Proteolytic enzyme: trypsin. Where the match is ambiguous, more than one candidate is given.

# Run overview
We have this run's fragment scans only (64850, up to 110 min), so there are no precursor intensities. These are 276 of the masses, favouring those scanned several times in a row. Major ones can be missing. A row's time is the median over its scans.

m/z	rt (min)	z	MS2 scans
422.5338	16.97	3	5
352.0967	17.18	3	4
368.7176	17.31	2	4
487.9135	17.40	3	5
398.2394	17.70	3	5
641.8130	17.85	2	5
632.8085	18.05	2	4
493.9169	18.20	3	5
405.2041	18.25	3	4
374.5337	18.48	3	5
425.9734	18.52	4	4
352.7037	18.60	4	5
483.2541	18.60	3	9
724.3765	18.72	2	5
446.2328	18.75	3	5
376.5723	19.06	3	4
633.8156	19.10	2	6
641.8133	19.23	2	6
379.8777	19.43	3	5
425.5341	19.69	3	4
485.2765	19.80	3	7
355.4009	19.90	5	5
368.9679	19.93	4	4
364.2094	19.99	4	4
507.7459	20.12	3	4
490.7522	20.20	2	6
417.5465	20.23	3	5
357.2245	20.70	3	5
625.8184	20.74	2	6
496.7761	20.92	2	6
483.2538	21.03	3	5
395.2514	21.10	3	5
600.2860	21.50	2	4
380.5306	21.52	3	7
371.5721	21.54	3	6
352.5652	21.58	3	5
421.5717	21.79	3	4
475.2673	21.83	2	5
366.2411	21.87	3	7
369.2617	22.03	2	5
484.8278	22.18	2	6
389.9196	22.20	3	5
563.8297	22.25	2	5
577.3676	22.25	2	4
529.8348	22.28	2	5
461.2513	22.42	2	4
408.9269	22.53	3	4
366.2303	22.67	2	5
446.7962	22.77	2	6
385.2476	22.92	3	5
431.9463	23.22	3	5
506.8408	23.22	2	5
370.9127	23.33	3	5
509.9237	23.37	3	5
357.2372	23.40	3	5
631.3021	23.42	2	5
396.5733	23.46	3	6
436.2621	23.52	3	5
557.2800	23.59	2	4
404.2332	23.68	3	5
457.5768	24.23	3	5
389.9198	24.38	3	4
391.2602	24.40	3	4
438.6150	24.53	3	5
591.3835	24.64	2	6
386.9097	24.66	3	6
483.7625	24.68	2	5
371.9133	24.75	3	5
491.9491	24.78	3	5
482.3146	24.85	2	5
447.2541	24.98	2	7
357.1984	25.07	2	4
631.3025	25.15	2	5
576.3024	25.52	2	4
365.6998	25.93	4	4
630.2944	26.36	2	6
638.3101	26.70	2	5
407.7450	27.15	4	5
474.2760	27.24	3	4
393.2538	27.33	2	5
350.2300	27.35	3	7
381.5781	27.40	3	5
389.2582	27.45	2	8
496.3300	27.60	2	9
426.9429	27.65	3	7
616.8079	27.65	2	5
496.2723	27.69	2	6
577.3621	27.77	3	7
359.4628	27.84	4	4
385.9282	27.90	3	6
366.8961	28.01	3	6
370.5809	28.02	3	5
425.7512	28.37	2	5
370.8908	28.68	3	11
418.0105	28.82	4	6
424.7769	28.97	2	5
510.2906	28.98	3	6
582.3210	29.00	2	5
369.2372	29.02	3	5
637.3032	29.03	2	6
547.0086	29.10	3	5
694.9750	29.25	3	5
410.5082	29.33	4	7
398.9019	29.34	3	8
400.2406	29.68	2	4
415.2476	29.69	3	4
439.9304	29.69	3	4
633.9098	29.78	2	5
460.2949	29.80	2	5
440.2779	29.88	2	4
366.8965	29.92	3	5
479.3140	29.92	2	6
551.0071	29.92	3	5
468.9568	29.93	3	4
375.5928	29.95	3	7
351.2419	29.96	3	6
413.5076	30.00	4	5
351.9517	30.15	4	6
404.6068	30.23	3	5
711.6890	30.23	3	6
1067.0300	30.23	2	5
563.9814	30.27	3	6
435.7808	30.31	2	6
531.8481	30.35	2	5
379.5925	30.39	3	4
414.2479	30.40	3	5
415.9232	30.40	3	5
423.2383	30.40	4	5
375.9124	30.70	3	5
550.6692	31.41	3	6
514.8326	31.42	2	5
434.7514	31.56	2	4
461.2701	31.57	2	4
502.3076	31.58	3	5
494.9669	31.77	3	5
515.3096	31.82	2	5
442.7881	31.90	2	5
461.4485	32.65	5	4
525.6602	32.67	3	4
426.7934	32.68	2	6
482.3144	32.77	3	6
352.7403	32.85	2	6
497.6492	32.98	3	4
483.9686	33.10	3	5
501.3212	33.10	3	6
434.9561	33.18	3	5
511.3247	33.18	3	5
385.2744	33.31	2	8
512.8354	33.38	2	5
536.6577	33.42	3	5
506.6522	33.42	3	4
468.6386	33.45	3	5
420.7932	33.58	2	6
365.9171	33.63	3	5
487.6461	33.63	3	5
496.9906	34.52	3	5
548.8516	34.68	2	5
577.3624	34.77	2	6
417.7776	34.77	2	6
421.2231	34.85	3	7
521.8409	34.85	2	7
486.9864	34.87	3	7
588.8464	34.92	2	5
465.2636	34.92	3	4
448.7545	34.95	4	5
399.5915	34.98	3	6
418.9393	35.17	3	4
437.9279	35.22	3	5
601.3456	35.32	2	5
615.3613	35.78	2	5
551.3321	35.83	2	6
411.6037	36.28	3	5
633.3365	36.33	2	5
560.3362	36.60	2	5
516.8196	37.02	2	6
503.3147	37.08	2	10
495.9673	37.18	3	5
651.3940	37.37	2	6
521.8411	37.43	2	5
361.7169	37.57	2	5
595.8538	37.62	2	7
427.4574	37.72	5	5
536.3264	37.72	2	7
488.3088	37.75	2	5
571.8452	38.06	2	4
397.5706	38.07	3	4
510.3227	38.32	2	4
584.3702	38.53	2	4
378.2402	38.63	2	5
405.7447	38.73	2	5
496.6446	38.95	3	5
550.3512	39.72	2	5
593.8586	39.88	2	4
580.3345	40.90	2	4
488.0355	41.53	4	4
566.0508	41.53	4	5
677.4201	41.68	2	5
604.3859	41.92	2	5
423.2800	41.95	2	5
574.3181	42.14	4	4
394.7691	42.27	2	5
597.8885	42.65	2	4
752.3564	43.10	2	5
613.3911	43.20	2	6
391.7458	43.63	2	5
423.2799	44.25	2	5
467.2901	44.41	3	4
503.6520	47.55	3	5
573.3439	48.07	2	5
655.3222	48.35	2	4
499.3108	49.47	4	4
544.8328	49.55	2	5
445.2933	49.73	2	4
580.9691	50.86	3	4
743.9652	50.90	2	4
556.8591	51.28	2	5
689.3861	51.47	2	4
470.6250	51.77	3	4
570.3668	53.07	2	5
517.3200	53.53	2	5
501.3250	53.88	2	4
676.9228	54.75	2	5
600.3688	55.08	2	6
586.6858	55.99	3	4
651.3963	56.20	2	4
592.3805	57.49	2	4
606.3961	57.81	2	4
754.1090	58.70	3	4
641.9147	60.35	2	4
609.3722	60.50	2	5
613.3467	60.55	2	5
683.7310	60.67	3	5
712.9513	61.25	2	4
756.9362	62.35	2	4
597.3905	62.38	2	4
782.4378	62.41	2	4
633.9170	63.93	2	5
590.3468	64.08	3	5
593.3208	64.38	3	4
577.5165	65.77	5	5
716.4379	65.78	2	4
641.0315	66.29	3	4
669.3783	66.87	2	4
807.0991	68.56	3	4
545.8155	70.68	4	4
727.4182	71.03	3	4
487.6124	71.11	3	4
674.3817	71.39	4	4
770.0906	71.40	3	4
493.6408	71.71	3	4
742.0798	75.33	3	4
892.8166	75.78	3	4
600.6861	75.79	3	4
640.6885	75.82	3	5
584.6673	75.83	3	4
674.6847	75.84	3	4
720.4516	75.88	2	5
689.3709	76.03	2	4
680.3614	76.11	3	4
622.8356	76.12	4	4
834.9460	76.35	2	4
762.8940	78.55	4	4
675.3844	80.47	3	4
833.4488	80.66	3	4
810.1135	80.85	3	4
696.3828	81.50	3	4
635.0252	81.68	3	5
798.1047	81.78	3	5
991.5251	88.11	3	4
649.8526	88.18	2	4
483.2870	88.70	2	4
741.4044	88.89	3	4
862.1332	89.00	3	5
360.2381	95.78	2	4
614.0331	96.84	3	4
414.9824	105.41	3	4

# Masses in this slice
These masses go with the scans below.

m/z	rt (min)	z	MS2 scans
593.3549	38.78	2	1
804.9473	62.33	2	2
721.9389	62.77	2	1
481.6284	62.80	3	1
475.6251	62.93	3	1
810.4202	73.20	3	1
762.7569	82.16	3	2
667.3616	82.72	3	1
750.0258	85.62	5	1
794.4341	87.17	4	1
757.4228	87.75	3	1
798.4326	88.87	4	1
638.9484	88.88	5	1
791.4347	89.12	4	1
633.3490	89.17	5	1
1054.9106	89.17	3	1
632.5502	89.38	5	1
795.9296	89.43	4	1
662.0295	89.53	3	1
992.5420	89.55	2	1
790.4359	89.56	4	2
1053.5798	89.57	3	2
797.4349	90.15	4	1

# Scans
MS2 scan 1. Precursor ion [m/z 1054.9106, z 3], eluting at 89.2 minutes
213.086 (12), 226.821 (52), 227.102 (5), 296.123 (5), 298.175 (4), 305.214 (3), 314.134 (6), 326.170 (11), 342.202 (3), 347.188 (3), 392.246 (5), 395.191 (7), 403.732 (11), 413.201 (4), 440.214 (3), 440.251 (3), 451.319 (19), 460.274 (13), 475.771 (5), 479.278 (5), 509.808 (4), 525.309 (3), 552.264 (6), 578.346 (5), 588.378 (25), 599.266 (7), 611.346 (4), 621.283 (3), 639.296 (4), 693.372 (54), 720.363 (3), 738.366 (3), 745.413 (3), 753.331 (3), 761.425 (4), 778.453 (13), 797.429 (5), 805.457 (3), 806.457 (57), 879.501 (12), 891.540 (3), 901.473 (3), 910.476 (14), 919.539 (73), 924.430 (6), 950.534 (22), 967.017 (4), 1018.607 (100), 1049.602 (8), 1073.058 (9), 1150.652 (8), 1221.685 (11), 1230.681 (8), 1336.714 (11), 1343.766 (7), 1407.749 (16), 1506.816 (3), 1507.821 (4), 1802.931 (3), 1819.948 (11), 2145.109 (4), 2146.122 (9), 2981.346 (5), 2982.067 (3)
Match: (tmtpro)-SSVDILVPDLPESVADATVATW(kyn)HK(tmtpro)
Estimated probability: 90%
Fragment annotation:
  451.319 y1+
  588.378 y2+
  778.453 y3+
  879.501 y4+
  440.251 y4++
  950.534 y5+
  475.771 y5++
  1049.602 y6+
  525.309 y6++
  1150.652 y7+
  1221.685 y8+
  611.346 y8++
  1336.714 y9+
  1407.749 y10+
  1506.816 y11+
  797.429 y12++
  1819.948 y14+
  910.476 y14++
  967.017 y15++
  2145.109 y17+
  1073.058 y17++
  392.246 b1+
  479.278 b2+
  578.346 b3+
  693.372 b4+
  806.457 b5+
  919.539 b6+
  1018.607 b7+
  1230.681 b9+
  1343.766 b10+
  761.425 y3-NH3+
  1802.931 y14-NH3+
  901.473 y14-H2O++
  891.540 a6+
  213.086 int. PD
  227.102 int. PE
  296.123 int. PES-H2O
  314.134 int. PES
  326.170 int. PDL
  342.202 int. DIL
  413.201 int. PESV
  552.264 int. PDLPE
  599.266 int. PESVAD
  639.296 int. PDLPES
  305.214 whole tag
  1507.821 y11+ isotope
  2146.122 y17+ isotope

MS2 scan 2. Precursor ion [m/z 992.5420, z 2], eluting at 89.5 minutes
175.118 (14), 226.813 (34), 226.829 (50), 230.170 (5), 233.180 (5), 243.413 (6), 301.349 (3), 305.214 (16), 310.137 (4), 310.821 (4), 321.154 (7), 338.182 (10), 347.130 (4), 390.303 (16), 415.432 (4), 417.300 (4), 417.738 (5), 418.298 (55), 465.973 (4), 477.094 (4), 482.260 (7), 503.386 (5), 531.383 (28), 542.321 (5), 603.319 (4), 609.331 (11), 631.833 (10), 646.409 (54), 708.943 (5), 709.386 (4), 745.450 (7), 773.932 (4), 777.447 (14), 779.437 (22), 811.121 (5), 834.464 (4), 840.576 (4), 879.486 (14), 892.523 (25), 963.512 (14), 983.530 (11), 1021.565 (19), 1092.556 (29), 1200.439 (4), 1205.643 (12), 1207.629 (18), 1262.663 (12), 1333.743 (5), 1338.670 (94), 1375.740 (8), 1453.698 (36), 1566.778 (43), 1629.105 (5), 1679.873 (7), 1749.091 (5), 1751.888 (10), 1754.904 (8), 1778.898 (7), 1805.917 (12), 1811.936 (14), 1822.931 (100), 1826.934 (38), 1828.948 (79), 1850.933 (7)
Match: (tmtpro)-LIDMGEEIGLATVYR
Estimated probability: 99%
Fragment annotation:
  175.118 y1+
  338.182 y2+
  609.331 y5+
  779.437 y7+
  892.523 y8+
  1021.565 y9+
  1207.629 y11+
  1338.670 y12+
  1453.698 y13+
  1566.778 y14+
  418.298 b1+
  531.383 b2+
  646.409 b3+
  777.447 b4+
  834.464 b5+
  963.512 b6+
  1092.556 b7+
  1205.643 b8+
  1262.663 b9+
  1375.740 b10+
  321.154 y2-NH3+
  390.303 a1+
  503.386 a2+
  983.530 prec-H2O++
  305.214 whole tag

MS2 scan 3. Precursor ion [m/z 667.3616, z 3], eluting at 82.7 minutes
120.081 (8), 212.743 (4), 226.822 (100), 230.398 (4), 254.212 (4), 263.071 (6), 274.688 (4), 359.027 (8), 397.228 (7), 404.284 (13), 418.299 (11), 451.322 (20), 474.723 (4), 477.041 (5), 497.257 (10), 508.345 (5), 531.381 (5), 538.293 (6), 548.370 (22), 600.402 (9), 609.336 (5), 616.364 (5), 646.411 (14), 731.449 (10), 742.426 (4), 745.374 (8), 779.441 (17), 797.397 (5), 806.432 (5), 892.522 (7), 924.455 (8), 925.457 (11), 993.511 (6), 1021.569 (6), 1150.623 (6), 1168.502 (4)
Compared with scan 2, the neutral mass is about 15.99 Da heavier. Recurring here: that scan's b1+, b2+, b3+, y5+, y7+, y8+ and y9+.
Match: (tmtpro)-LIDM(ox)GEEIGLATVYR
Estimated probability: 99%
Fragment annotation:
  538.293 y4+
  609.336 y5+
  779.441 y7+
  892.522 y8+
  1021.569 y9+
  1150.623 y10+
  418.299 b1+
  531.381 b2+
  646.411 b3+

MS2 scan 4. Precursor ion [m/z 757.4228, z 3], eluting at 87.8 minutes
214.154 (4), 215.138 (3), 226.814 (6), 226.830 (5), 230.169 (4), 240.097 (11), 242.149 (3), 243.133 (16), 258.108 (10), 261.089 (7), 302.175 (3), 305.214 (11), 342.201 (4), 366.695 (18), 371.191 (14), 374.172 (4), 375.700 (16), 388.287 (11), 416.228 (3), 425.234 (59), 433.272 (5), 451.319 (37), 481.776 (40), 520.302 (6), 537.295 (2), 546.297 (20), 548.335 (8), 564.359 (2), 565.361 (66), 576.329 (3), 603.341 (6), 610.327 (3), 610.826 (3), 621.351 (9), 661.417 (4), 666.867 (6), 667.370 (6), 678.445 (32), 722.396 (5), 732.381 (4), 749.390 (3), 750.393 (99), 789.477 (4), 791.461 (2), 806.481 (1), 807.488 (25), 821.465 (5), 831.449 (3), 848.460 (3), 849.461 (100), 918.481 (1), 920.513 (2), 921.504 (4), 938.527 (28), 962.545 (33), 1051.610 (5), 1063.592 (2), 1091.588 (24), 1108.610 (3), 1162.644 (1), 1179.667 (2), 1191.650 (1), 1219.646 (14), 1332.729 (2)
Match: (tmtpro)-GASTEVLEQIMELNK(tmtpro)
Estimated probability: 99%
Fragment annotation:
  451.319 y1+
  565.361 y2+
  678.445 y3+
  807.488 y4+
  938.527 y5+
  1051.610 y6+
  1179.667 y7+
  433.272 b2+
  520.302 b3+
  621.351 b4+
  750.393 b5+
  849.461 b6+
  962.545 b7+
  1091.588 b8+
  1219.646 b9+
  1332.729 b10+
  548.335 y2-NH3+
  661.417 y3-NH3+
  789.477 y4-H2O+
  920.513 y5-H2O+
  921.504 y5-NH3+
  1162.644 y7-NH3+
  603.341 b4-H2O+
  732.381 b5-H2O+
  831.449 b6-H2O+
  722.396 a5+
  821.465 a6+
  1063.592 a8+
  1191.650 a9+
  214.154 int. QI-CO
  215.138 int. LE-CO
  240.097 int. EQ-H2O
  242.149 int. QI
  243.133 int. LE
  258.108 int. EQ
  261.089 int. ME
  342.201 int. EVL
  371.191 int. LEQ
  374.172 int. IME
  305.214 whole tag

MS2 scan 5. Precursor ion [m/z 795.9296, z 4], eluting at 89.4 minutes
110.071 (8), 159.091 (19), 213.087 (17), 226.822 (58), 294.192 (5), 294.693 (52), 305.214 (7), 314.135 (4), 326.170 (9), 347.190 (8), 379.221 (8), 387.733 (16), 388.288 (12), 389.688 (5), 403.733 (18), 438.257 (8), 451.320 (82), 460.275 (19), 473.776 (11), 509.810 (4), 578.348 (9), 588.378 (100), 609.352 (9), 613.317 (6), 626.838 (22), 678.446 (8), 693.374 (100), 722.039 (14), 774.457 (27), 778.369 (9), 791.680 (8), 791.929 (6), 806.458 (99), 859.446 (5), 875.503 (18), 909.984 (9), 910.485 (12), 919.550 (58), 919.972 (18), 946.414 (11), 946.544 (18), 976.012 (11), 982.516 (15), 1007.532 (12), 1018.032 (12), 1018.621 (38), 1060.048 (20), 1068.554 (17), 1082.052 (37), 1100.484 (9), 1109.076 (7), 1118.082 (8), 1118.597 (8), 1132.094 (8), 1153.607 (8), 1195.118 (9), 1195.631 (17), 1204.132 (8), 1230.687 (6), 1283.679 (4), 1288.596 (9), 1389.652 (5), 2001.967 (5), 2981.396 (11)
Compared with scan 1, this peptide measures about 17.98 Da heavier. Shared peaks include scan 1's b3+, b4+, b5+, b6+, b7+, b9+, y1+ and y2+. Shifted by that mass, divided by the ion's charge: that scan's y15++ to 976.012, y17++ to 1082.052.
Match: (tmtpro)-SSVDILVPDLPESVADATVATWHK(tmtpro) and a sodium ion in place of a proton (+21.982 Da), position not fixed by the fragments
Estimated probability: 90%
Fragment annotation:
  451.320 y1+
  588.378 y2+
  294.693 y2++
  774.457 y3+
  387.733 y3++
  875.503 y4+
  438.257 y4++
  946.544 y5+
  473.776 y5++
  609.352 y8++
  613.317 y14+++
  976.012 y15++
  1082.052 y17++
  578.348 b3+
  693.374 b4+
  806.458 b5+
  919.550 b6+
  1018.621 b7+
  1230.687 b9+
  379.221 y3-NH3++
  791.680 prec-NH3++++
  213.087 int. PD
  326.170 int. PDL
  110.071 Imm-H
  159.091 Imm-W
  305.214 whole tag
  791.929 prec-NH3++++ isotope

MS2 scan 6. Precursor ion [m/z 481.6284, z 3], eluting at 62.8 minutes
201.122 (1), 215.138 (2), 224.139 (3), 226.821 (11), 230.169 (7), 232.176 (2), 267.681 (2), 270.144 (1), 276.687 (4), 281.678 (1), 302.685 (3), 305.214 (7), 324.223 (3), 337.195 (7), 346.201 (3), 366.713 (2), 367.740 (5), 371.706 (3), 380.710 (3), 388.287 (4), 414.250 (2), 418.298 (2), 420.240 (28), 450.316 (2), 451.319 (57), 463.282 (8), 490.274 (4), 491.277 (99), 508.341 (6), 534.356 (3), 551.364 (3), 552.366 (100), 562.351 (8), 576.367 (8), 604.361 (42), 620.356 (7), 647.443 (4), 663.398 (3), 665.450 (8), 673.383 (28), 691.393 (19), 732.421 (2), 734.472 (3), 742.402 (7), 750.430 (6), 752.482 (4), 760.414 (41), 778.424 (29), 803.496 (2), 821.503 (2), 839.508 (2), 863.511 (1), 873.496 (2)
Match: (tmtpro)-DALSSLTK(tmtpro)
Estimated probability: 99%
Fragment annotation:
  451.319 y1+
  552.366 y2+
  276.687 y2++
  665.450 y3+
  752.482 y4+
  839.508 y5+
  420.240 b1+
  491.277 b2+
  604.361 b3+
  691.393 b4+
  778.424 b5+
  534.356 y2-H2O+
  267.681 y2-H2O++
  647.443 y3-H2O+
  324.223 y3-H2O++
  734.472 y4-H2O+
  367.740 y4-H2O++
  821.503 y5-H2O+
  673.383 b4-H2O+
  760.414 b5-H2O+
  873.496 b6-H2O+
  463.282 a2+
  576.367 a3+
  663.398 a4+
  750.430 a5+
  201.122 int. LS
  215.138 int. LT
  305.214 whole tag

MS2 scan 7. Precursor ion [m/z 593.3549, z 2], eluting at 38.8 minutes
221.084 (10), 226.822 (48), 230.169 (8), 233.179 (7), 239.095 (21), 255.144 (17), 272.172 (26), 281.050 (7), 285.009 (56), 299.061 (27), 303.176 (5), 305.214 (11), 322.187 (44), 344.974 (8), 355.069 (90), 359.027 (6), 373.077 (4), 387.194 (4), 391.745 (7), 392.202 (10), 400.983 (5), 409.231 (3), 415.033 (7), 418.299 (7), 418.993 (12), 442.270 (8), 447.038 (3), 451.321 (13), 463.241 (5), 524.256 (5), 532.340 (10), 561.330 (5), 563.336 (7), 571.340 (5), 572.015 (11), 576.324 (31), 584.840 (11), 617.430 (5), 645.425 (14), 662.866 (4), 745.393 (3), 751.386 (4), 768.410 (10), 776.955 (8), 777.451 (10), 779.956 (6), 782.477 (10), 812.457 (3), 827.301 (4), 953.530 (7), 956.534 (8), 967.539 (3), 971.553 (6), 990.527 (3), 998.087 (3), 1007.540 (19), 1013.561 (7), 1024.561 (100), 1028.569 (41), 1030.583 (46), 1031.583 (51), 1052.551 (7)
Match: (tmtpro)-INLHTQR
Estimated probability: 90%
Fragment annotation:
  303.176 y2+
  768.410 y6+
  418.299 b1+
  532.340 b2+
  645.425 b3+
  782.477 b4+
  391.745 b4++
  442.270 b5++
  387.194 y3-NH3+
  524.256 y4-NH3+
  751.386 y6-NH3+
  617.430 a3+
  584.840 prec-NH3++
  305.214 whole tag

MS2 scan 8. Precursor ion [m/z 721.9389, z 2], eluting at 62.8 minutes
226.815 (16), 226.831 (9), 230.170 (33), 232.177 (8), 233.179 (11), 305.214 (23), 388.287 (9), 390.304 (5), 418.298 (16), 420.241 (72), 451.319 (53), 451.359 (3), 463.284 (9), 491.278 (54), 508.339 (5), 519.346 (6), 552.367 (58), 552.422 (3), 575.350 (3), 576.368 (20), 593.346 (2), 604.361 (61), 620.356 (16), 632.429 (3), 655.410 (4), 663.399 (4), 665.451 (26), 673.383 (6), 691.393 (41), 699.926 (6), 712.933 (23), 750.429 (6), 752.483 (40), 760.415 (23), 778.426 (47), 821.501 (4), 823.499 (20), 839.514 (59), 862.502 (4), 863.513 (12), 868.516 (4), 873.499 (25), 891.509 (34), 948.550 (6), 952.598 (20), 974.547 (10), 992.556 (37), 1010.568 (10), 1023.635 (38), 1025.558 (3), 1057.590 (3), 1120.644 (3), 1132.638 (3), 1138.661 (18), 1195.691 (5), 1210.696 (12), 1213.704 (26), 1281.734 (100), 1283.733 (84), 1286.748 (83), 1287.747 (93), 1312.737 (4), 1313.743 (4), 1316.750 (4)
Same neutral mass as scan 6, in a different charge state and at about the same time. Recurring here: that scan's b3+, b4+, b5+, y1+, y2+, y3+, y4+ and y5+.
Match: (tmtpro)-DALSSLTK(tmtpro)
Estimated probability: 99%
Fragment annotation:
  451.319 y1+
  552.367 y2+
  665.451 y3+
  752.483 y4+
  839.514 y5+
  952.598 y6+
  1023.635 y7+
  420.241 b1+
  491.278 b2+
  604.361 b3+
  691.393 b4+
  778.426 b5+
  891.509 b6+
  992.556 b7+
  821.501 y5-H2O+
  673.383 b4-H2O+
  760.415 b5-H2O+
  873.499 b6-H2O+
  974.547 b7-H2O+
  463.284 a2+
  576.368 a3+
  663.399 a4+
  750.429 a5+
  863.513 a6+
  712.933 prec-H2O++
  305.214 whole tag

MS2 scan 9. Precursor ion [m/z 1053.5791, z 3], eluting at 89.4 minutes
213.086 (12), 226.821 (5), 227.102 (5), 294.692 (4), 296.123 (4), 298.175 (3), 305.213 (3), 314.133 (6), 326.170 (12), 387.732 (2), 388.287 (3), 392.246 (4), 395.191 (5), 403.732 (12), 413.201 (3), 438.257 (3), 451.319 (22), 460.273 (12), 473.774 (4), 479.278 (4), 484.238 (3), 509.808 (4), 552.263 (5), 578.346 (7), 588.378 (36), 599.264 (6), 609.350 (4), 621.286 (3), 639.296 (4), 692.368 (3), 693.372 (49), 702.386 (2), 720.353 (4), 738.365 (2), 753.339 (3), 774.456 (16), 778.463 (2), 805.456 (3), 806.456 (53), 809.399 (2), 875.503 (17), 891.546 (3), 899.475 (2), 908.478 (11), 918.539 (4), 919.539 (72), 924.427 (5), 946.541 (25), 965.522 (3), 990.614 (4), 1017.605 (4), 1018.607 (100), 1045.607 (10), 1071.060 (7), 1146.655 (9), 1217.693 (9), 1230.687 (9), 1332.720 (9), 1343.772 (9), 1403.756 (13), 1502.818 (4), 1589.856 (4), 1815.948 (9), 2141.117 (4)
Against scan 1, this peptide measures about 3.99 Da lighter. The peaks in common include that scan's b4+, b5+, b6+, b7+, b9+, b10+, y1+ and y2+. Moved by the same mass, divided by the ion's charge: that scan's y3+ to 774.456, y4+ to 875.503, y4++ to 438.257, y5+ to 946.541, y5++ to 473.774.
Match: (tmtpro)-SSVDILVPDLPESVADATVATWHK(tmtpro)
Estimated probability: 99%
Fragment annotation:
  451.319 y1+
  588.378 y2+
  294.692 y2++
  774.456 y3+
  387.732 y3++
  875.503 y4+
  438.257 y4++
  946.541 y5+
  473.774 y5++
  1045.607 y6+
  1146.655 y7+
  1217.693 y8+
  609.350 y8++
  1332.720 y9+
  1403.756 y10+
  702.386 y10++
  1502.818 y11+
  1589.856 y12+
  1815.948 y14+
  908.478 y14++
  2141.117 y17+
  1071.060 y17++
  392.246 b1+
  479.278 b2+
  578.346 b3+
  693.372 b4+
  806.456 b5+
  919.539 b6+
  1018.607 b7+
  1230.687 b9+
  1343.772 b10+
  899.475 y14-H2O++
  778.463 a5+
  891.546 a6+
  990.614 a7+
  213.086 int. PD
  227.102 int. PE
  296.123 int. PES-H2O
  314.133 int. PES
  326.170 int. PDL
  413.201 int. PESV
  484.238 int. PESVA
  552.263 int. PDLPE
  599.264 int. PESVAD
  639.296 int. PDLPES
  305.213 whole tag

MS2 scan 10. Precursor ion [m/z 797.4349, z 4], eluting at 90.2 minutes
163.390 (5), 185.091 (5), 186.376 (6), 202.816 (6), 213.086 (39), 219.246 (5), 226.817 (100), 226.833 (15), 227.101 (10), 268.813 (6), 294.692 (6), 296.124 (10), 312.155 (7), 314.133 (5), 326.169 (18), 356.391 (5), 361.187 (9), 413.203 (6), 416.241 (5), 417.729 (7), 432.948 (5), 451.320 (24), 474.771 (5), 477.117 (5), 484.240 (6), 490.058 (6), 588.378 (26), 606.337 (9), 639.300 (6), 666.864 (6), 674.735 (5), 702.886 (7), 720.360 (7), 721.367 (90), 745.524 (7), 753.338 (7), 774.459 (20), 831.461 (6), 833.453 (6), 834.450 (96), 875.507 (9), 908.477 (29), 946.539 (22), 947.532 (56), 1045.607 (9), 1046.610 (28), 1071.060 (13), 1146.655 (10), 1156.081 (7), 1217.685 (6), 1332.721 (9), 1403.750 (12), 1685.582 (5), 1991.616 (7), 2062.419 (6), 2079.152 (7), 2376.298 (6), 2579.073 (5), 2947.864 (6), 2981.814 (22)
Match: (tmtpro)-S(fo)SVDILVPDLPESVADATVATWHK(tmtpro)
Estimated probability: 45%
Lower-ranked matches: (tmtpro)-SS(fo)VDILVPDLPESVADATVATWHK(tmtpro), probability 45%
Fragment annotation, taking the likeliest candidate:
  451.320 y1+
  588.378 y2+
  294.692 y2++
  774.459 y3+
  875.507 y4+
  946.539 y5+
  1045.607 y6+
  1146.655 y7+
  1217.685 y8+
  1332.721 y9+
  666.864 y9++
  1403.750 y10+
  908.477 y14++
  1071.060 y17++
  606.337 b3+
  721.367 b4+
  834.450 b5+
  947.532 b6+
  1046.610 b7+
  185.091 int. PD-CO
  213.086 int. PD
  227.101 int. PE
  296.124 int. PES-H2O
  312.155 int. VPD
  314.133 int. PES
  326.169 int. PDL
  413.203 int. PESV
  484.240 int. PESVA
  639.300 int. PDLPES

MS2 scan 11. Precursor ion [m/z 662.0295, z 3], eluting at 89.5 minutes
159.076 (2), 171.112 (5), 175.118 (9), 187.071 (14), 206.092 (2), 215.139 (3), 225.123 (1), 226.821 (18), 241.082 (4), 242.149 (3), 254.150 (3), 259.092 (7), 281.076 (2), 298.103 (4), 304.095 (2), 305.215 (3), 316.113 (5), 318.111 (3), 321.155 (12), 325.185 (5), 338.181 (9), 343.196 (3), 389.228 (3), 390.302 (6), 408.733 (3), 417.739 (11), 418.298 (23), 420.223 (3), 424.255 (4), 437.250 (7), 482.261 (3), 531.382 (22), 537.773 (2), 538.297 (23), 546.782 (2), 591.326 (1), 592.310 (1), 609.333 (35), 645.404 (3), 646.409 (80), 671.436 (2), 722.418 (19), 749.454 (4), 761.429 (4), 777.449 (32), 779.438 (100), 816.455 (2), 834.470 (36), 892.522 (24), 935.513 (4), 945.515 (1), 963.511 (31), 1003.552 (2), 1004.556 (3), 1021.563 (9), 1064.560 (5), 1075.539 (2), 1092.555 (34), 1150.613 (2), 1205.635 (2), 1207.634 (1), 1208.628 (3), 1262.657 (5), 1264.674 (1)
The same neutral mass as scan 2, in a different charge state and at about the same time. The peaks in common include that scan's b9+, y1+, y2+, y5+, y7+, y8+, y9+ and y11+.
Match: (tmtpro)-LIDMGEEIGLATVYR
Estimated probability: 99%
Fragment annotation:
  175.118 y1+
  338.181 y2+
  437.250 y3+
  538.297 y4+
  609.333 y5+
  722.418 y6+
  779.438 y7+
  892.522 y8+
  1021.563 y9+
  1150.613 y10+
  1207.634 y11+
  418.298 b1+
  531.382 b2+
  646.409 b3+
  777.449 b4+
  834.470 b5+
  963.511 b6+
  1092.555 b7+
  1205.635 b8+
  1262.657 b9+
  321.155 y2-NH3+
  420.223 y3-NH3+
  591.326 y5-H2O+
  592.310 y5-NH3+
  761.429 y7-H2O+
  1003.552 y9-H2O+
  816.455 b5-H2O+
  390.302 a1+
  749.454 a4+
  935.513 a6+
  1064.560 a7+
  159.076 int. GE-CO
  171.112 int. IG
  187.071 int. GE
  241.082 int. EE-H2O
  242.149 int. GLA
  259.092 int. EE
  298.103 int. GEE-H2O
  304.095 int. DMG
  316.113 int. GEE
  318.111 int. MGE
  343.196 int. GLAT
  305.215 whole tag

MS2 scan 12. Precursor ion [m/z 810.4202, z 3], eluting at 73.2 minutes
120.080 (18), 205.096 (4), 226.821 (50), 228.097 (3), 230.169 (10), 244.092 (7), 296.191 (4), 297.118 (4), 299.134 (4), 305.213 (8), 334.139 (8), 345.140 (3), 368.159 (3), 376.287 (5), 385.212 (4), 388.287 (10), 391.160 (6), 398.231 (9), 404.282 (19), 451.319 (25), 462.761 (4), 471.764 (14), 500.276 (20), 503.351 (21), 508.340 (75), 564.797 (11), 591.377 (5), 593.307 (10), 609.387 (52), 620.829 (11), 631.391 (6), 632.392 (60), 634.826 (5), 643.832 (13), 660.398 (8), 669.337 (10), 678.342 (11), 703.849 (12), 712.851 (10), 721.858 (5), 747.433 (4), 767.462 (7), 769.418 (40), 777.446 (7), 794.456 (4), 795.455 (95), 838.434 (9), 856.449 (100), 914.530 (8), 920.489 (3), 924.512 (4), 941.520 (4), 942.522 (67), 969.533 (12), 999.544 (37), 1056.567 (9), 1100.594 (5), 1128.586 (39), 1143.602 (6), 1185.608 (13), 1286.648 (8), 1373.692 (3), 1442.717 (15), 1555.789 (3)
Match: (tmtpro)-VVEYFGEGTSSISC(cam)TGK(tmtpro)
Estimated probability: 99%
Fragment annotation:
  451.319 y1+
  508.340 y2+
  609.387 y3+
  769.418 y4+
  385.212 y4++
  856.449 y5+
  969.533 y6+
  1056.567 y7+
  1143.602 y8+
  404.282 b1+
  503.351 b2+
  632.392 b3+
  795.455 b4+
  942.522 b5+
  999.544 b6+
  1128.586 b7+
  1185.608 b8+
  1286.648 b9+
  1373.692 b10+
  591.377 y3-H2O+
  296.191 y3-H2O++
  838.434 y5-H2O+
  777.446 b4-H2O+
  924.512 b5-H2O+
  1442.717 b11-H2O+
  1555.789 b12-H2O+
  376.287 a1+
  767.462 a4+
  914.530 a5+
  1100.594 a7+
  205.096 int. FG
  244.092 int. GEG
  334.139 int. FGE
  345.140 int. GEGT
  368.159 int. YFG
  391.160 int. FGEG
  120.080 Imm-F
  305.213 whole tag

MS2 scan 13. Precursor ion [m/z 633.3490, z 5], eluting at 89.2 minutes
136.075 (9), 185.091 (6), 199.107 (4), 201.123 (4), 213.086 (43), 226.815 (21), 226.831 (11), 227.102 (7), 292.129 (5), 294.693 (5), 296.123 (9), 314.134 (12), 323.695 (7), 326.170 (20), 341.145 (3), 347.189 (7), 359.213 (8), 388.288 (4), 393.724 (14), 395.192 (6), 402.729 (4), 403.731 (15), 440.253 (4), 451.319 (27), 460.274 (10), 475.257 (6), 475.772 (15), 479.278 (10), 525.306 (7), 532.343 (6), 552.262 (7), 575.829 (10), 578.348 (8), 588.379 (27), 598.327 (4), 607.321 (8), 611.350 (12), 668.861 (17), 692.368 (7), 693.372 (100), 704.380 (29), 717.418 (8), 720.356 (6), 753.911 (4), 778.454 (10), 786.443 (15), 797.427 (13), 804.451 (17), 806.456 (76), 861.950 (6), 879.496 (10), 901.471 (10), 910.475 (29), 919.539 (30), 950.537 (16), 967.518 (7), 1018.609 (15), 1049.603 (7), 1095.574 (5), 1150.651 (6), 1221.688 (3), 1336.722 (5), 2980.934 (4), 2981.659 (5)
Same neutral mass as scan 1, at another charge and at about the same time. The peaks in common include that scan's y6+, y6++, y7+, y8+, y8++, y9+, y12++ and y14++.
Match: (tmtpro)-SSVDILVPDLPESVADATVATW(kyn)HK(tmtpro)
Estimated probability: 90%
Fragment annotation:
  451.319 y1+
  588.379 y2+
  294.693 y2++
  778.454 y3+
  879.496 y4+
  440.253 y4++
  950.537 y5+
  475.772 y5++
  1049.603 y6+
  525.306 y6++
  1150.651 y7+
  575.829 y7++
  1221.688 y8+
  611.350 y8++
  1336.722 y9+
  668.861 y9++
  704.380 y10++
  753.911 y11++
  797.427 y12++
  861.950 y13++
  910.475 y14++
  607.321 y14+++
  479.278 b2+
  578.348 b3+
  693.372 b4+
  806.456 b5+
  919.539 b6+
  1018.609 b7+
  901.471 y14-H2O++
  185.091 int. PD-CO
  199.107 int. PE-CO
  201.123 int. TV
  213.086 int. PD
  227.102 int. PE
  292.129 int. TW(kyn)
  296.123 int. PES-H2O
  314.134 int. PES
  326.170 int. PDL
  552.262 int. PDLPE

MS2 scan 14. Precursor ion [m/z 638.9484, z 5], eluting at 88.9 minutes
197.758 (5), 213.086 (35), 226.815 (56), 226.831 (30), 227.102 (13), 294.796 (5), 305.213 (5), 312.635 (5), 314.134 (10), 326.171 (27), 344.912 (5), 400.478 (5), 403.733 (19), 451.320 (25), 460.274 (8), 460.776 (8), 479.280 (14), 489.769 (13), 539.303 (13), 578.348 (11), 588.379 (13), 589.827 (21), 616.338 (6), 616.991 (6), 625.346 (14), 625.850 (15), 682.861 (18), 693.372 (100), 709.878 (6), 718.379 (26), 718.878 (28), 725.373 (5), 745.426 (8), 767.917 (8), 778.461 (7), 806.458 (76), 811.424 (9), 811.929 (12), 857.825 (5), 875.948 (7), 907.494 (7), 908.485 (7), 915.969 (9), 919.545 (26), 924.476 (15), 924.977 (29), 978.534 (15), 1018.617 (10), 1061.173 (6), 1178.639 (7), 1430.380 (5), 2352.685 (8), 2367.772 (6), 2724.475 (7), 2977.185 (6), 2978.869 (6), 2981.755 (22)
Match: (tmtpro)-SSVDILVPDLPESVADATVATW(diox)HK(tmtpro)
Estimated probability: 40%
Fragment annotation:
  451.320 y1+
  588.379 y2+
  403.733 y3++
  907.494 y4+
  978.534 y5+
  489.769 y5++
  539.303 y6++
  1178.639 y7+
  589.827 y7++
  625.346 y8++
  682.861 y9++
  718.379 y10++
  767.917 y11++
  811.424 y12++
  875.948 y13++
  924.476 y14++
  479.280 b2+
  578.348 b3+
  693.372 b4+
  806.458 b5+
  919.545 b6+
  1018.617 b7+
  616.338 y8-H2O++
  915.969 y14-NH3++
  778.461 a5+
  213.086 int. PD
  227.102 int. PE
  314.134 int. PES
  326.171 int. PDL
  305.213 whole tag
  625.850 y8++ isotope
  718.878 y10++ isotope
  811.929 y12++ isotope
  924.977 y14++ isotope

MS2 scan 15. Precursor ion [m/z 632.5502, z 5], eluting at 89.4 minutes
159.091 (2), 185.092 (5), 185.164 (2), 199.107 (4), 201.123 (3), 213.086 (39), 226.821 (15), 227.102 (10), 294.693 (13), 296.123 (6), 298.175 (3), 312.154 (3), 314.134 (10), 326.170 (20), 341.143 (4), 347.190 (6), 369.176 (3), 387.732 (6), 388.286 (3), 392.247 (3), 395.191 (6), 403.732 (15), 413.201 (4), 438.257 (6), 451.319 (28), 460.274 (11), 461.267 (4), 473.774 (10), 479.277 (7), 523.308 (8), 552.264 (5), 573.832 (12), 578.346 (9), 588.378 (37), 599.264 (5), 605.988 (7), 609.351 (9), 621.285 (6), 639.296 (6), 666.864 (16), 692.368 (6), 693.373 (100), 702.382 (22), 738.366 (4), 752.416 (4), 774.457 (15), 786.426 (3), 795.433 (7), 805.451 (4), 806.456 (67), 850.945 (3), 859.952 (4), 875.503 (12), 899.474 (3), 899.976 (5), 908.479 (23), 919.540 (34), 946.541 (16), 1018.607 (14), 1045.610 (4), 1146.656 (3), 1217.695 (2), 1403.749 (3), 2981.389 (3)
The same neutral mass as scan 9, in a different charge state and at about the same time. Recurring here: that scan's y5++, y6+, y7+, y8+, y8++, y10+, y10++ and y14++.
Match: (tmtpro)-SSVDILVPDLPESVADATVATWHK(tmtpro)
Estimated probability: 99%
Fragment annotation:
  451.319 y1+
  588.378 y2+
  294.693 y2++
  774.457 y3+
  387.732 y3++
  875.503 y4+
  438.257 y4++
  946.541 y5+
  473.774 y5++
  1045.610 y6+
  523.308 y6++
  1146.656 y7+
  573.832 y7++
  1217.695 y8+
  609.351 y8++
  666.864 y9++
  1403.749 y10+
  702.382 y10++
  795.433 y12++
  859.952 y13++
  908.479 y14++
  605.988 y14+++
  392.247 b1+
  479.277 b2+
  578.346 b3+
  693.373 b4+
  806.456 b5+
  919.540 b6+
  1018.607 b7+
  786.426 y12-H2O++
  850.945 y13-H2O++
  899.474 y14-H2O++
  461.267 b2-H2O+
  185.092 int. PD-CO
  199.107 int. PE-CO
  201.123 int. TV
  213.086 int. PD
  227.102 int. PE
  296.123 int. PES-H2O
  312.154 int. VPD
  314.134 int. PES
  326.170 int. PDL
  413.201 int. PESV
  552.264 int. PDLPE
  599.264 int. PESVAD
  639.296 int. PDLPES
  159.091 Imm-W
  899.976 y14-H2O++ isotope

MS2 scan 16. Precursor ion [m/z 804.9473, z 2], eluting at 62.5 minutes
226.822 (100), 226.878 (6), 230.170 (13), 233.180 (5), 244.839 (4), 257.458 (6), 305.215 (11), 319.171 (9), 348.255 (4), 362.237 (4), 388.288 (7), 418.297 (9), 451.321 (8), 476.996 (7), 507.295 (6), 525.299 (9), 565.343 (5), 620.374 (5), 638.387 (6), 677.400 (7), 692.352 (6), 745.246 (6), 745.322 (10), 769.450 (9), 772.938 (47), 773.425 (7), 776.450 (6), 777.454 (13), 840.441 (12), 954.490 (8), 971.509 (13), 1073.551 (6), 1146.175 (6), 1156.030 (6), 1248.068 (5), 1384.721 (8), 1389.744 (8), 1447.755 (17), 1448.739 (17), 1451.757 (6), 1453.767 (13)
Match: (tmtpro)-GYISDNFGK(tmtpro)
Estimated probability: 99%
Fragment annotation:
  451.321 y1+
  769.450 y4+
  971.509 y6+
  362.237 b1+
  525.299 b2+
  638.387 b3+
  840.441 b5+
  954.490 b6+
  507.295 b2-H2O+
  620.374 b3-H2O+
  305.215 whole tag

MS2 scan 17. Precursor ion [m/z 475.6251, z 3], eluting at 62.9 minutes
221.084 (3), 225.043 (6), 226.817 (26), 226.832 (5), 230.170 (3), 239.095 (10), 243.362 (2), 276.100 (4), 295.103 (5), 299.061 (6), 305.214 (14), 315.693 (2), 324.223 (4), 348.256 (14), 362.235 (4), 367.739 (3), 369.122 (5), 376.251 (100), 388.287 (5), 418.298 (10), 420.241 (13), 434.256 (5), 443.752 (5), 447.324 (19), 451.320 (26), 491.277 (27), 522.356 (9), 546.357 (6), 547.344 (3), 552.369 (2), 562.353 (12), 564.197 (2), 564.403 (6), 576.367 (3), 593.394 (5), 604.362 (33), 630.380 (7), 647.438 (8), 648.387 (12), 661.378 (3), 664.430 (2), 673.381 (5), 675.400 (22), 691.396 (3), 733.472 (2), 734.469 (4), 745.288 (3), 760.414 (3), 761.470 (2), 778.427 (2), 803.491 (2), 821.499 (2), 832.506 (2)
Against scan 8, the neutral mass is about 18.01 Da lighter. The peaks in common include scan 8's b1+, b2+, b3+, b4+, b5+ and y1+. Shifted by that mass: scan 8's y3+ to 647.438, y4+ to 734.469, y5+ to 821.499.
Match: (tmtpro)-DALSSLT(-h2o)K(tmtpro)
Estimated probability: 70%
Fragment annotation:
  451.320 y1+
  647.438 y3+
  324.223 y3++
  734.469 y4+
  367.739 y4++
  821.499 y5+
  420.241 b1+
  491.277 b2+
  604.362 b3+
  691.396 b4+
  778.427 b5+
  803.491 y5-H2O+
  673.381 b4-H2O+
  760.414 b5-H2O+
  576.367 a3+
  305.214 whole tag

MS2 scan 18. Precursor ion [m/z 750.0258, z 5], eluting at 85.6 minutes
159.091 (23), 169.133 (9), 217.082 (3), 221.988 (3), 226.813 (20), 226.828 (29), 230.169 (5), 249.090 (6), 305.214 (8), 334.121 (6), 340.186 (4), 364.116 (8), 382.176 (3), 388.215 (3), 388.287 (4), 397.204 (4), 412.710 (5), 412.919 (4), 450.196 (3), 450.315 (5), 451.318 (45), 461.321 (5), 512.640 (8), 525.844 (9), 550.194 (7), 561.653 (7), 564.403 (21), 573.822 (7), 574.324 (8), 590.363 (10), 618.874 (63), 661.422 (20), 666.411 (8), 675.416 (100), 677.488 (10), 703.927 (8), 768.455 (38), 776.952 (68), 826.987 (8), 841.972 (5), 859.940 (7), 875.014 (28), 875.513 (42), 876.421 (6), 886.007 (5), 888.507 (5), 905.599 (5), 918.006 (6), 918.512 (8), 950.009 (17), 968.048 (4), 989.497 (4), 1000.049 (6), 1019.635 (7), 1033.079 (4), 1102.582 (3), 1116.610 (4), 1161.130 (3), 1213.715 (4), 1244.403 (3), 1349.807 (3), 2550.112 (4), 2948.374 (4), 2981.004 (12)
Match: (tmtpro)-LK(tmtpro)AEEGIWM(ox)TDVPVPELGHNDLLIK(tmtpro)
Estimated probability: 99%
Fragment annotation:
  451.318 y1+
  564.403 y2+
  677.488 y3+
  905.599 y5+
  1019.635 y6+
  1213.715 y8+
  776.952 y11++
  875.014 y13++
  461.321 b3++
  525.844 b4++
  590.363 b5++
  618.874 b6++
  675.416 b7++
  768.455 b8++
  841.972 b9++
  950.009 b11++
  666.411 b7-H2O++
  217.082 int. TD
  249.090 int. M(ox)T
  334.121 int. WM(ox)
  340.186 int. PEL
  364.116 int. M(ox)TD
  397.204 int. PELG
  550.194 int. WM(ox)TD
  159.091 Imm-W
  305.214 whole tag
  875.513 y13++ isotope

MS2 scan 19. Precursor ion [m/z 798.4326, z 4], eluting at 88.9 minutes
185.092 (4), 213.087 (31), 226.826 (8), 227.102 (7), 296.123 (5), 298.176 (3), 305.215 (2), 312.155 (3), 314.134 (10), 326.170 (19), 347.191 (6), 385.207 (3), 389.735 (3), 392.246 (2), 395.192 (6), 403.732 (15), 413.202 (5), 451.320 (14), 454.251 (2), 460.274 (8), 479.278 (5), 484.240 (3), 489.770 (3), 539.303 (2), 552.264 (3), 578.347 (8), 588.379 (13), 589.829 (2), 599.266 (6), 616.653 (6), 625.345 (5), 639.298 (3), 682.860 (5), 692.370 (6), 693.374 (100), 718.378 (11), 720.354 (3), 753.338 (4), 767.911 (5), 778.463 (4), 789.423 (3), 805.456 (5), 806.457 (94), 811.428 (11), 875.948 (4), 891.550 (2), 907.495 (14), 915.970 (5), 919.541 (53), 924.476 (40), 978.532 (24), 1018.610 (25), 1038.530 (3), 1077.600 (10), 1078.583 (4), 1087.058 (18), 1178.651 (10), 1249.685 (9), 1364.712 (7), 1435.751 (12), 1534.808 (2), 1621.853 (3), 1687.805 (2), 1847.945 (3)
Match: unassigned

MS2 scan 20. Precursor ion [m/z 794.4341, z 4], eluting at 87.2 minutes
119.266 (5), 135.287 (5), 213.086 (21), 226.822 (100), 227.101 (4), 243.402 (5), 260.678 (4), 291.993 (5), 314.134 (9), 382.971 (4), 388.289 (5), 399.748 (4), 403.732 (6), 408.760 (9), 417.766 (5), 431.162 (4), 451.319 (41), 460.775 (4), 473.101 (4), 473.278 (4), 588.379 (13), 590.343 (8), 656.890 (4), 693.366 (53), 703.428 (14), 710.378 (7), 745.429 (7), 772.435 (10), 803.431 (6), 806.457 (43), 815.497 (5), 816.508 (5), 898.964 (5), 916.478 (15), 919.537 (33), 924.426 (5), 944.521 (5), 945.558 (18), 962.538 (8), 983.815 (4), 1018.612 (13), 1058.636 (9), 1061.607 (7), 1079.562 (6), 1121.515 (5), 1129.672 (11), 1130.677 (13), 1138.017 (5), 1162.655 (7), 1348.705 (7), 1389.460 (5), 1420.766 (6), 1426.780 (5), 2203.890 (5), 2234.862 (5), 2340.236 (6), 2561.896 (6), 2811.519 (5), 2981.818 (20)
Compared with scan 9, the neutral mass is about 15.99 Da heavier. Recurring here: scan 9's b4+, b5+, b6+, b7+, y1+ and y2+. Shifted by that mass, divided by the ion's charge: that scan's y5+ to 962.538, y6+ to 1061.607, y7+ to 1162.655, y9+ to 1348.705, y10++ to 710.378.
Match: (tmtpro)-SSVDILVPDLPESVADATVATW(ox)HK(tmtpro)
Estimated probability: 70%
Fragment annotation:
  451.319 y1+
  588.379 y2+
  962.538 y5+
  1061.607 y6+
  1162.655 y7+
  1348.705 y9+
  710.378 y10++
  803.431 y12++
  916.478 y14++
  693.366 b4+
  806.457 b5+
  919.537 b6+
  1018.612 b7+
  944.521 y5-H2O+
  314.134 int. PES

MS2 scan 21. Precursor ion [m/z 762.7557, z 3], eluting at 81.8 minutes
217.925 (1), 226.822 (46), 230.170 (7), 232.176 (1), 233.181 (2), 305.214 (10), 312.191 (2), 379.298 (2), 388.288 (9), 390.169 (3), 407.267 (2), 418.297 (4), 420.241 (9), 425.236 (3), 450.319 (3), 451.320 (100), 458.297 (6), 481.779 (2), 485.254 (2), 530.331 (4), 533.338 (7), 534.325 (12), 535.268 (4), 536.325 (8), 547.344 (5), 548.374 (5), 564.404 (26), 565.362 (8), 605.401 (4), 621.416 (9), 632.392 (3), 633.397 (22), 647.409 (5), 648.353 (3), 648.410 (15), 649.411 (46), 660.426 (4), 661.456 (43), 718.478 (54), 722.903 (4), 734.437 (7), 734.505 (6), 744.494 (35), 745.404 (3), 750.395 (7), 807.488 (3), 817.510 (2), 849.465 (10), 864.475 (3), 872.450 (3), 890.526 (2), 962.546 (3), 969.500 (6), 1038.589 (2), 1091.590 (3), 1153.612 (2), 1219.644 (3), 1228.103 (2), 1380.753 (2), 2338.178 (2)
Compared with scan 4, this peptide measures about 16.00 Da heavier. Recurring here: scan 4's b5+, b6+, b7+, b8+, b9+, y1+, y2+ and y4+.
Match: (tmtpro)-GASTEVLEQIM(ox)ELNK(tmtpro)
Estimated probability: 98%
Fragment annotation:
  451.320 y1+
  565.362 y2+
  807.488 y4+
  750.395 b5+
  849.465 b6+
  962.546 b7+
  1091.590 b8+
  1219.644 b9+
  890.526 y5-CH4SO+
  390.169 int. IM(ox)E
  305.214 whole tag

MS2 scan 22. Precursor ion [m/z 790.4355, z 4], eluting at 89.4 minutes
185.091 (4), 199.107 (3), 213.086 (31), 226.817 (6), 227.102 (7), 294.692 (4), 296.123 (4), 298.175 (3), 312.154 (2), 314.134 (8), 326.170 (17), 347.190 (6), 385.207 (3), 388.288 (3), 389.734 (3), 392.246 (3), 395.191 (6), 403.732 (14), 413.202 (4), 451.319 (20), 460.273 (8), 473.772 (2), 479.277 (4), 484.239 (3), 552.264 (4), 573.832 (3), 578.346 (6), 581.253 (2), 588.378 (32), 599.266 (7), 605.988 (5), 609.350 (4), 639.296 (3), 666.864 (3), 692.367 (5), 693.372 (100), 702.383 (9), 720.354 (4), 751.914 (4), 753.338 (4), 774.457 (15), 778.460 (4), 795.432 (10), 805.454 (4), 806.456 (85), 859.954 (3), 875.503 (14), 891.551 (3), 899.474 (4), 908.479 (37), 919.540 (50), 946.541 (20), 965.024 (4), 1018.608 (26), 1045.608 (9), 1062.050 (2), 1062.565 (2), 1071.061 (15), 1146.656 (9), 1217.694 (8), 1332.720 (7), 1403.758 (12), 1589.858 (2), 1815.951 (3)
The same neutral mass as scan 15, in a different charge state and at about the same time. Shared peaks include scan 15's y8++, y9++, y10+, y10++, y12++, y13++, y14++ and y14+++.
Match: (tmtpro)-SSVDILVPDLPESVADATVATWHK(tmtpro)
Estimated probability: 99%
Fragment annotation:
  451.319 y1+
  588.378 y2+
  294.692 y2++
  774.457 y3+
  875.503 y4+
  946.541 y5+
  473.772 y5++
  1045.608 y6+
  1146.656 y7+
  573.832 y7++
  1217.694 y8+
  609.350 y8++
  1332.720 y9+
  666.864 y9++
  1403.758 y10+
  702.383 y10++
  751.914 y11++
  1589.858 y12+
  795.432 y12++
  859.954 y13++
  1815.951 y14+
  908.479 y14++
  605.988 y14+++
  965.024 y15++
  1071.061 y17++
  392.246 b1+
  479.277 b2+
  578.346 b3+
  693.372 b4+
  806.456 b5+
  919.540 b6+
  1018.608 b7+
  899.474 y14-H2O++
  1062.050 y17-H2O++
  778.460 a5+
  891.551 a6+
  185.091 int. PD-CO
  199.107 int. PE-CO
  213.086 int. PD
  227.102 int. PE
  296.123 int. PES-H2O
  312.154 int. VPD
  314.134 int. PES
  326.170 int. PDL
  413.202 int. PESV
  484.239 int. PESVA
  552.264 int. PDLPE
  599.266 int. PESVAD
  639.296 int. PDLPES

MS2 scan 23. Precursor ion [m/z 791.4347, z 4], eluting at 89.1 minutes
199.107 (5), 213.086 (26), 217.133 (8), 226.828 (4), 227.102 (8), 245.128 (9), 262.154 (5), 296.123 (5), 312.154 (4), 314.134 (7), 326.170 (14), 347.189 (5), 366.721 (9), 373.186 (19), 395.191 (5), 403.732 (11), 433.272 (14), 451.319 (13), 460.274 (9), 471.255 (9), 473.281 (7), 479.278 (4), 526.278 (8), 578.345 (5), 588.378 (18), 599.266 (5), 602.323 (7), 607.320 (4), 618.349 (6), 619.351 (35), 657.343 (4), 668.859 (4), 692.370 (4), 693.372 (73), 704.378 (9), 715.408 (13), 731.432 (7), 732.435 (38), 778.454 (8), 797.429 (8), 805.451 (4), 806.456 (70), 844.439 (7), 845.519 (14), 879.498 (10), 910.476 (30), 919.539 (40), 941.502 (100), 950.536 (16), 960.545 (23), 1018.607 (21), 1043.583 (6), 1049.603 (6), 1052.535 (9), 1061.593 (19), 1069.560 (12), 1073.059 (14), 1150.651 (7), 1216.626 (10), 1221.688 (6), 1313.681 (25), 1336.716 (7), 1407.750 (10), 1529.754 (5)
Same neutral mass as scan 1, at another charge and at about the same time. Shared peaks include that scan's y6+, y7+, y8+, y9+, y10+, y12++, y14++ and y17++.
Match: (tmtpro)-SSVDILVPDLPESVADATVATW(kyn)HK(tmtpro)
Estimated probability: 90%
Fragment annotation:
  451.319 y1+
  588.378 y2+
  778.454 y3+
  879.498 y4+
  950.536 y5+
  1049.603 y6+
  1150.651 y7+
  1221.688 y8+
  1336.716 y9+
  668.859 y9++
  1407.750 y10+
  704.378 y10++
  797.429 y12++
  910.476 y14++
  607.320 y14+++
  1073.059 y17++
  479.278 b2+
  578.345 b3+
  693.372 b4+
  806.456 b5+
  919.539 b6+
  1018.607 b7+
  199.107 int. PE-CO
  213.086 int. PD
  227.102 int. PE
  296.123 int. PES-H2O
  312.154 int. VPD
  314.134 int. PES
  326.170 int. PDL
  599.266 int. PESVAD

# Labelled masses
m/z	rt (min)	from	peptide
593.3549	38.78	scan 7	(tmtpro)-INLHTQR
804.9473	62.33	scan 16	(tmtpro)-GYISDNFGK(tmtpro)
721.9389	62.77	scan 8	(tmtpro)-DALSSLTK(tmtpro)
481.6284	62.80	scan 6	(tmtpro)-DALSSLTK(tmtpro)
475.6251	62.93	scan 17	(tmtpro)-DALSSLT(-h2o)K(tmtpro) (uncertain)
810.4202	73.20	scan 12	(tmtpro)-VVEYFGEGTSSISC(cam)TGK(tmtpro)
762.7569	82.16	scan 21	(tmtpro)-GASTEVLEQIM(ox)ELNK(tmtpro)
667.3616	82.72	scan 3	(tmtpro)-LIDM(ox)GEEIGLATVYR
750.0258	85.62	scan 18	(tmtpro)-LK(tmtpro)AEEGIWM(ox)TDVPVPELGHNDLLIK(tmtpro)
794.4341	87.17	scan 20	(tmtpro)-SSVDILVPDLPESVADATVATW(ox)HK(tmtpro) (uncertain)
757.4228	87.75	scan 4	(tmtpro)-GASTEVLEQIMELNK(tmtpro)
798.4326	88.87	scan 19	unknown
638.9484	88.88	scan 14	(tmtpro)-SSVDILVPDLPESVADATVATW(diox)HK(tmtpro) (only a guess)
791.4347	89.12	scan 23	(tmtpro)-SSVDILVPDLPESVADATVATW(kyn)HK(tmtpro)
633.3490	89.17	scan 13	(tmtpro)-SSVDILVPDLPESVADATVATW(kyn)HK(tmtpro)
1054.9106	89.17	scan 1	(tmtpro)-SSVDILVPDLPESVADATVATW(kyn)HK(tmtpro)
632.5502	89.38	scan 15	(tmtpro)-SSVDILVPDLPESVADATVATWHK(tmtpro)
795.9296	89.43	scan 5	(tmtpro)-SSVDILVPDLPESVADATVATWHK(tmtpro) plus a sodium ion in place of a proton (+21.982 Da), site not determined
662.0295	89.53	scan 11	(tmtpro)-LIDMGEEIGLATVYR
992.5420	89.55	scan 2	(tmtpro)-LIDMGEEIGLATVYR
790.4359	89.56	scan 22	(tmtpro)-SSVDILVPDLPESVADATVATWHK(tmtpro)
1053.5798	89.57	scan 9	(tmtpro)-SSVDILVPDLPESVADATVATWHK(tmtpro)
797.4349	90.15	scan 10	(tmtpro)-S(fo)SVDILVPDLPESVADATVATWHK(tmtpro) (site uncertain)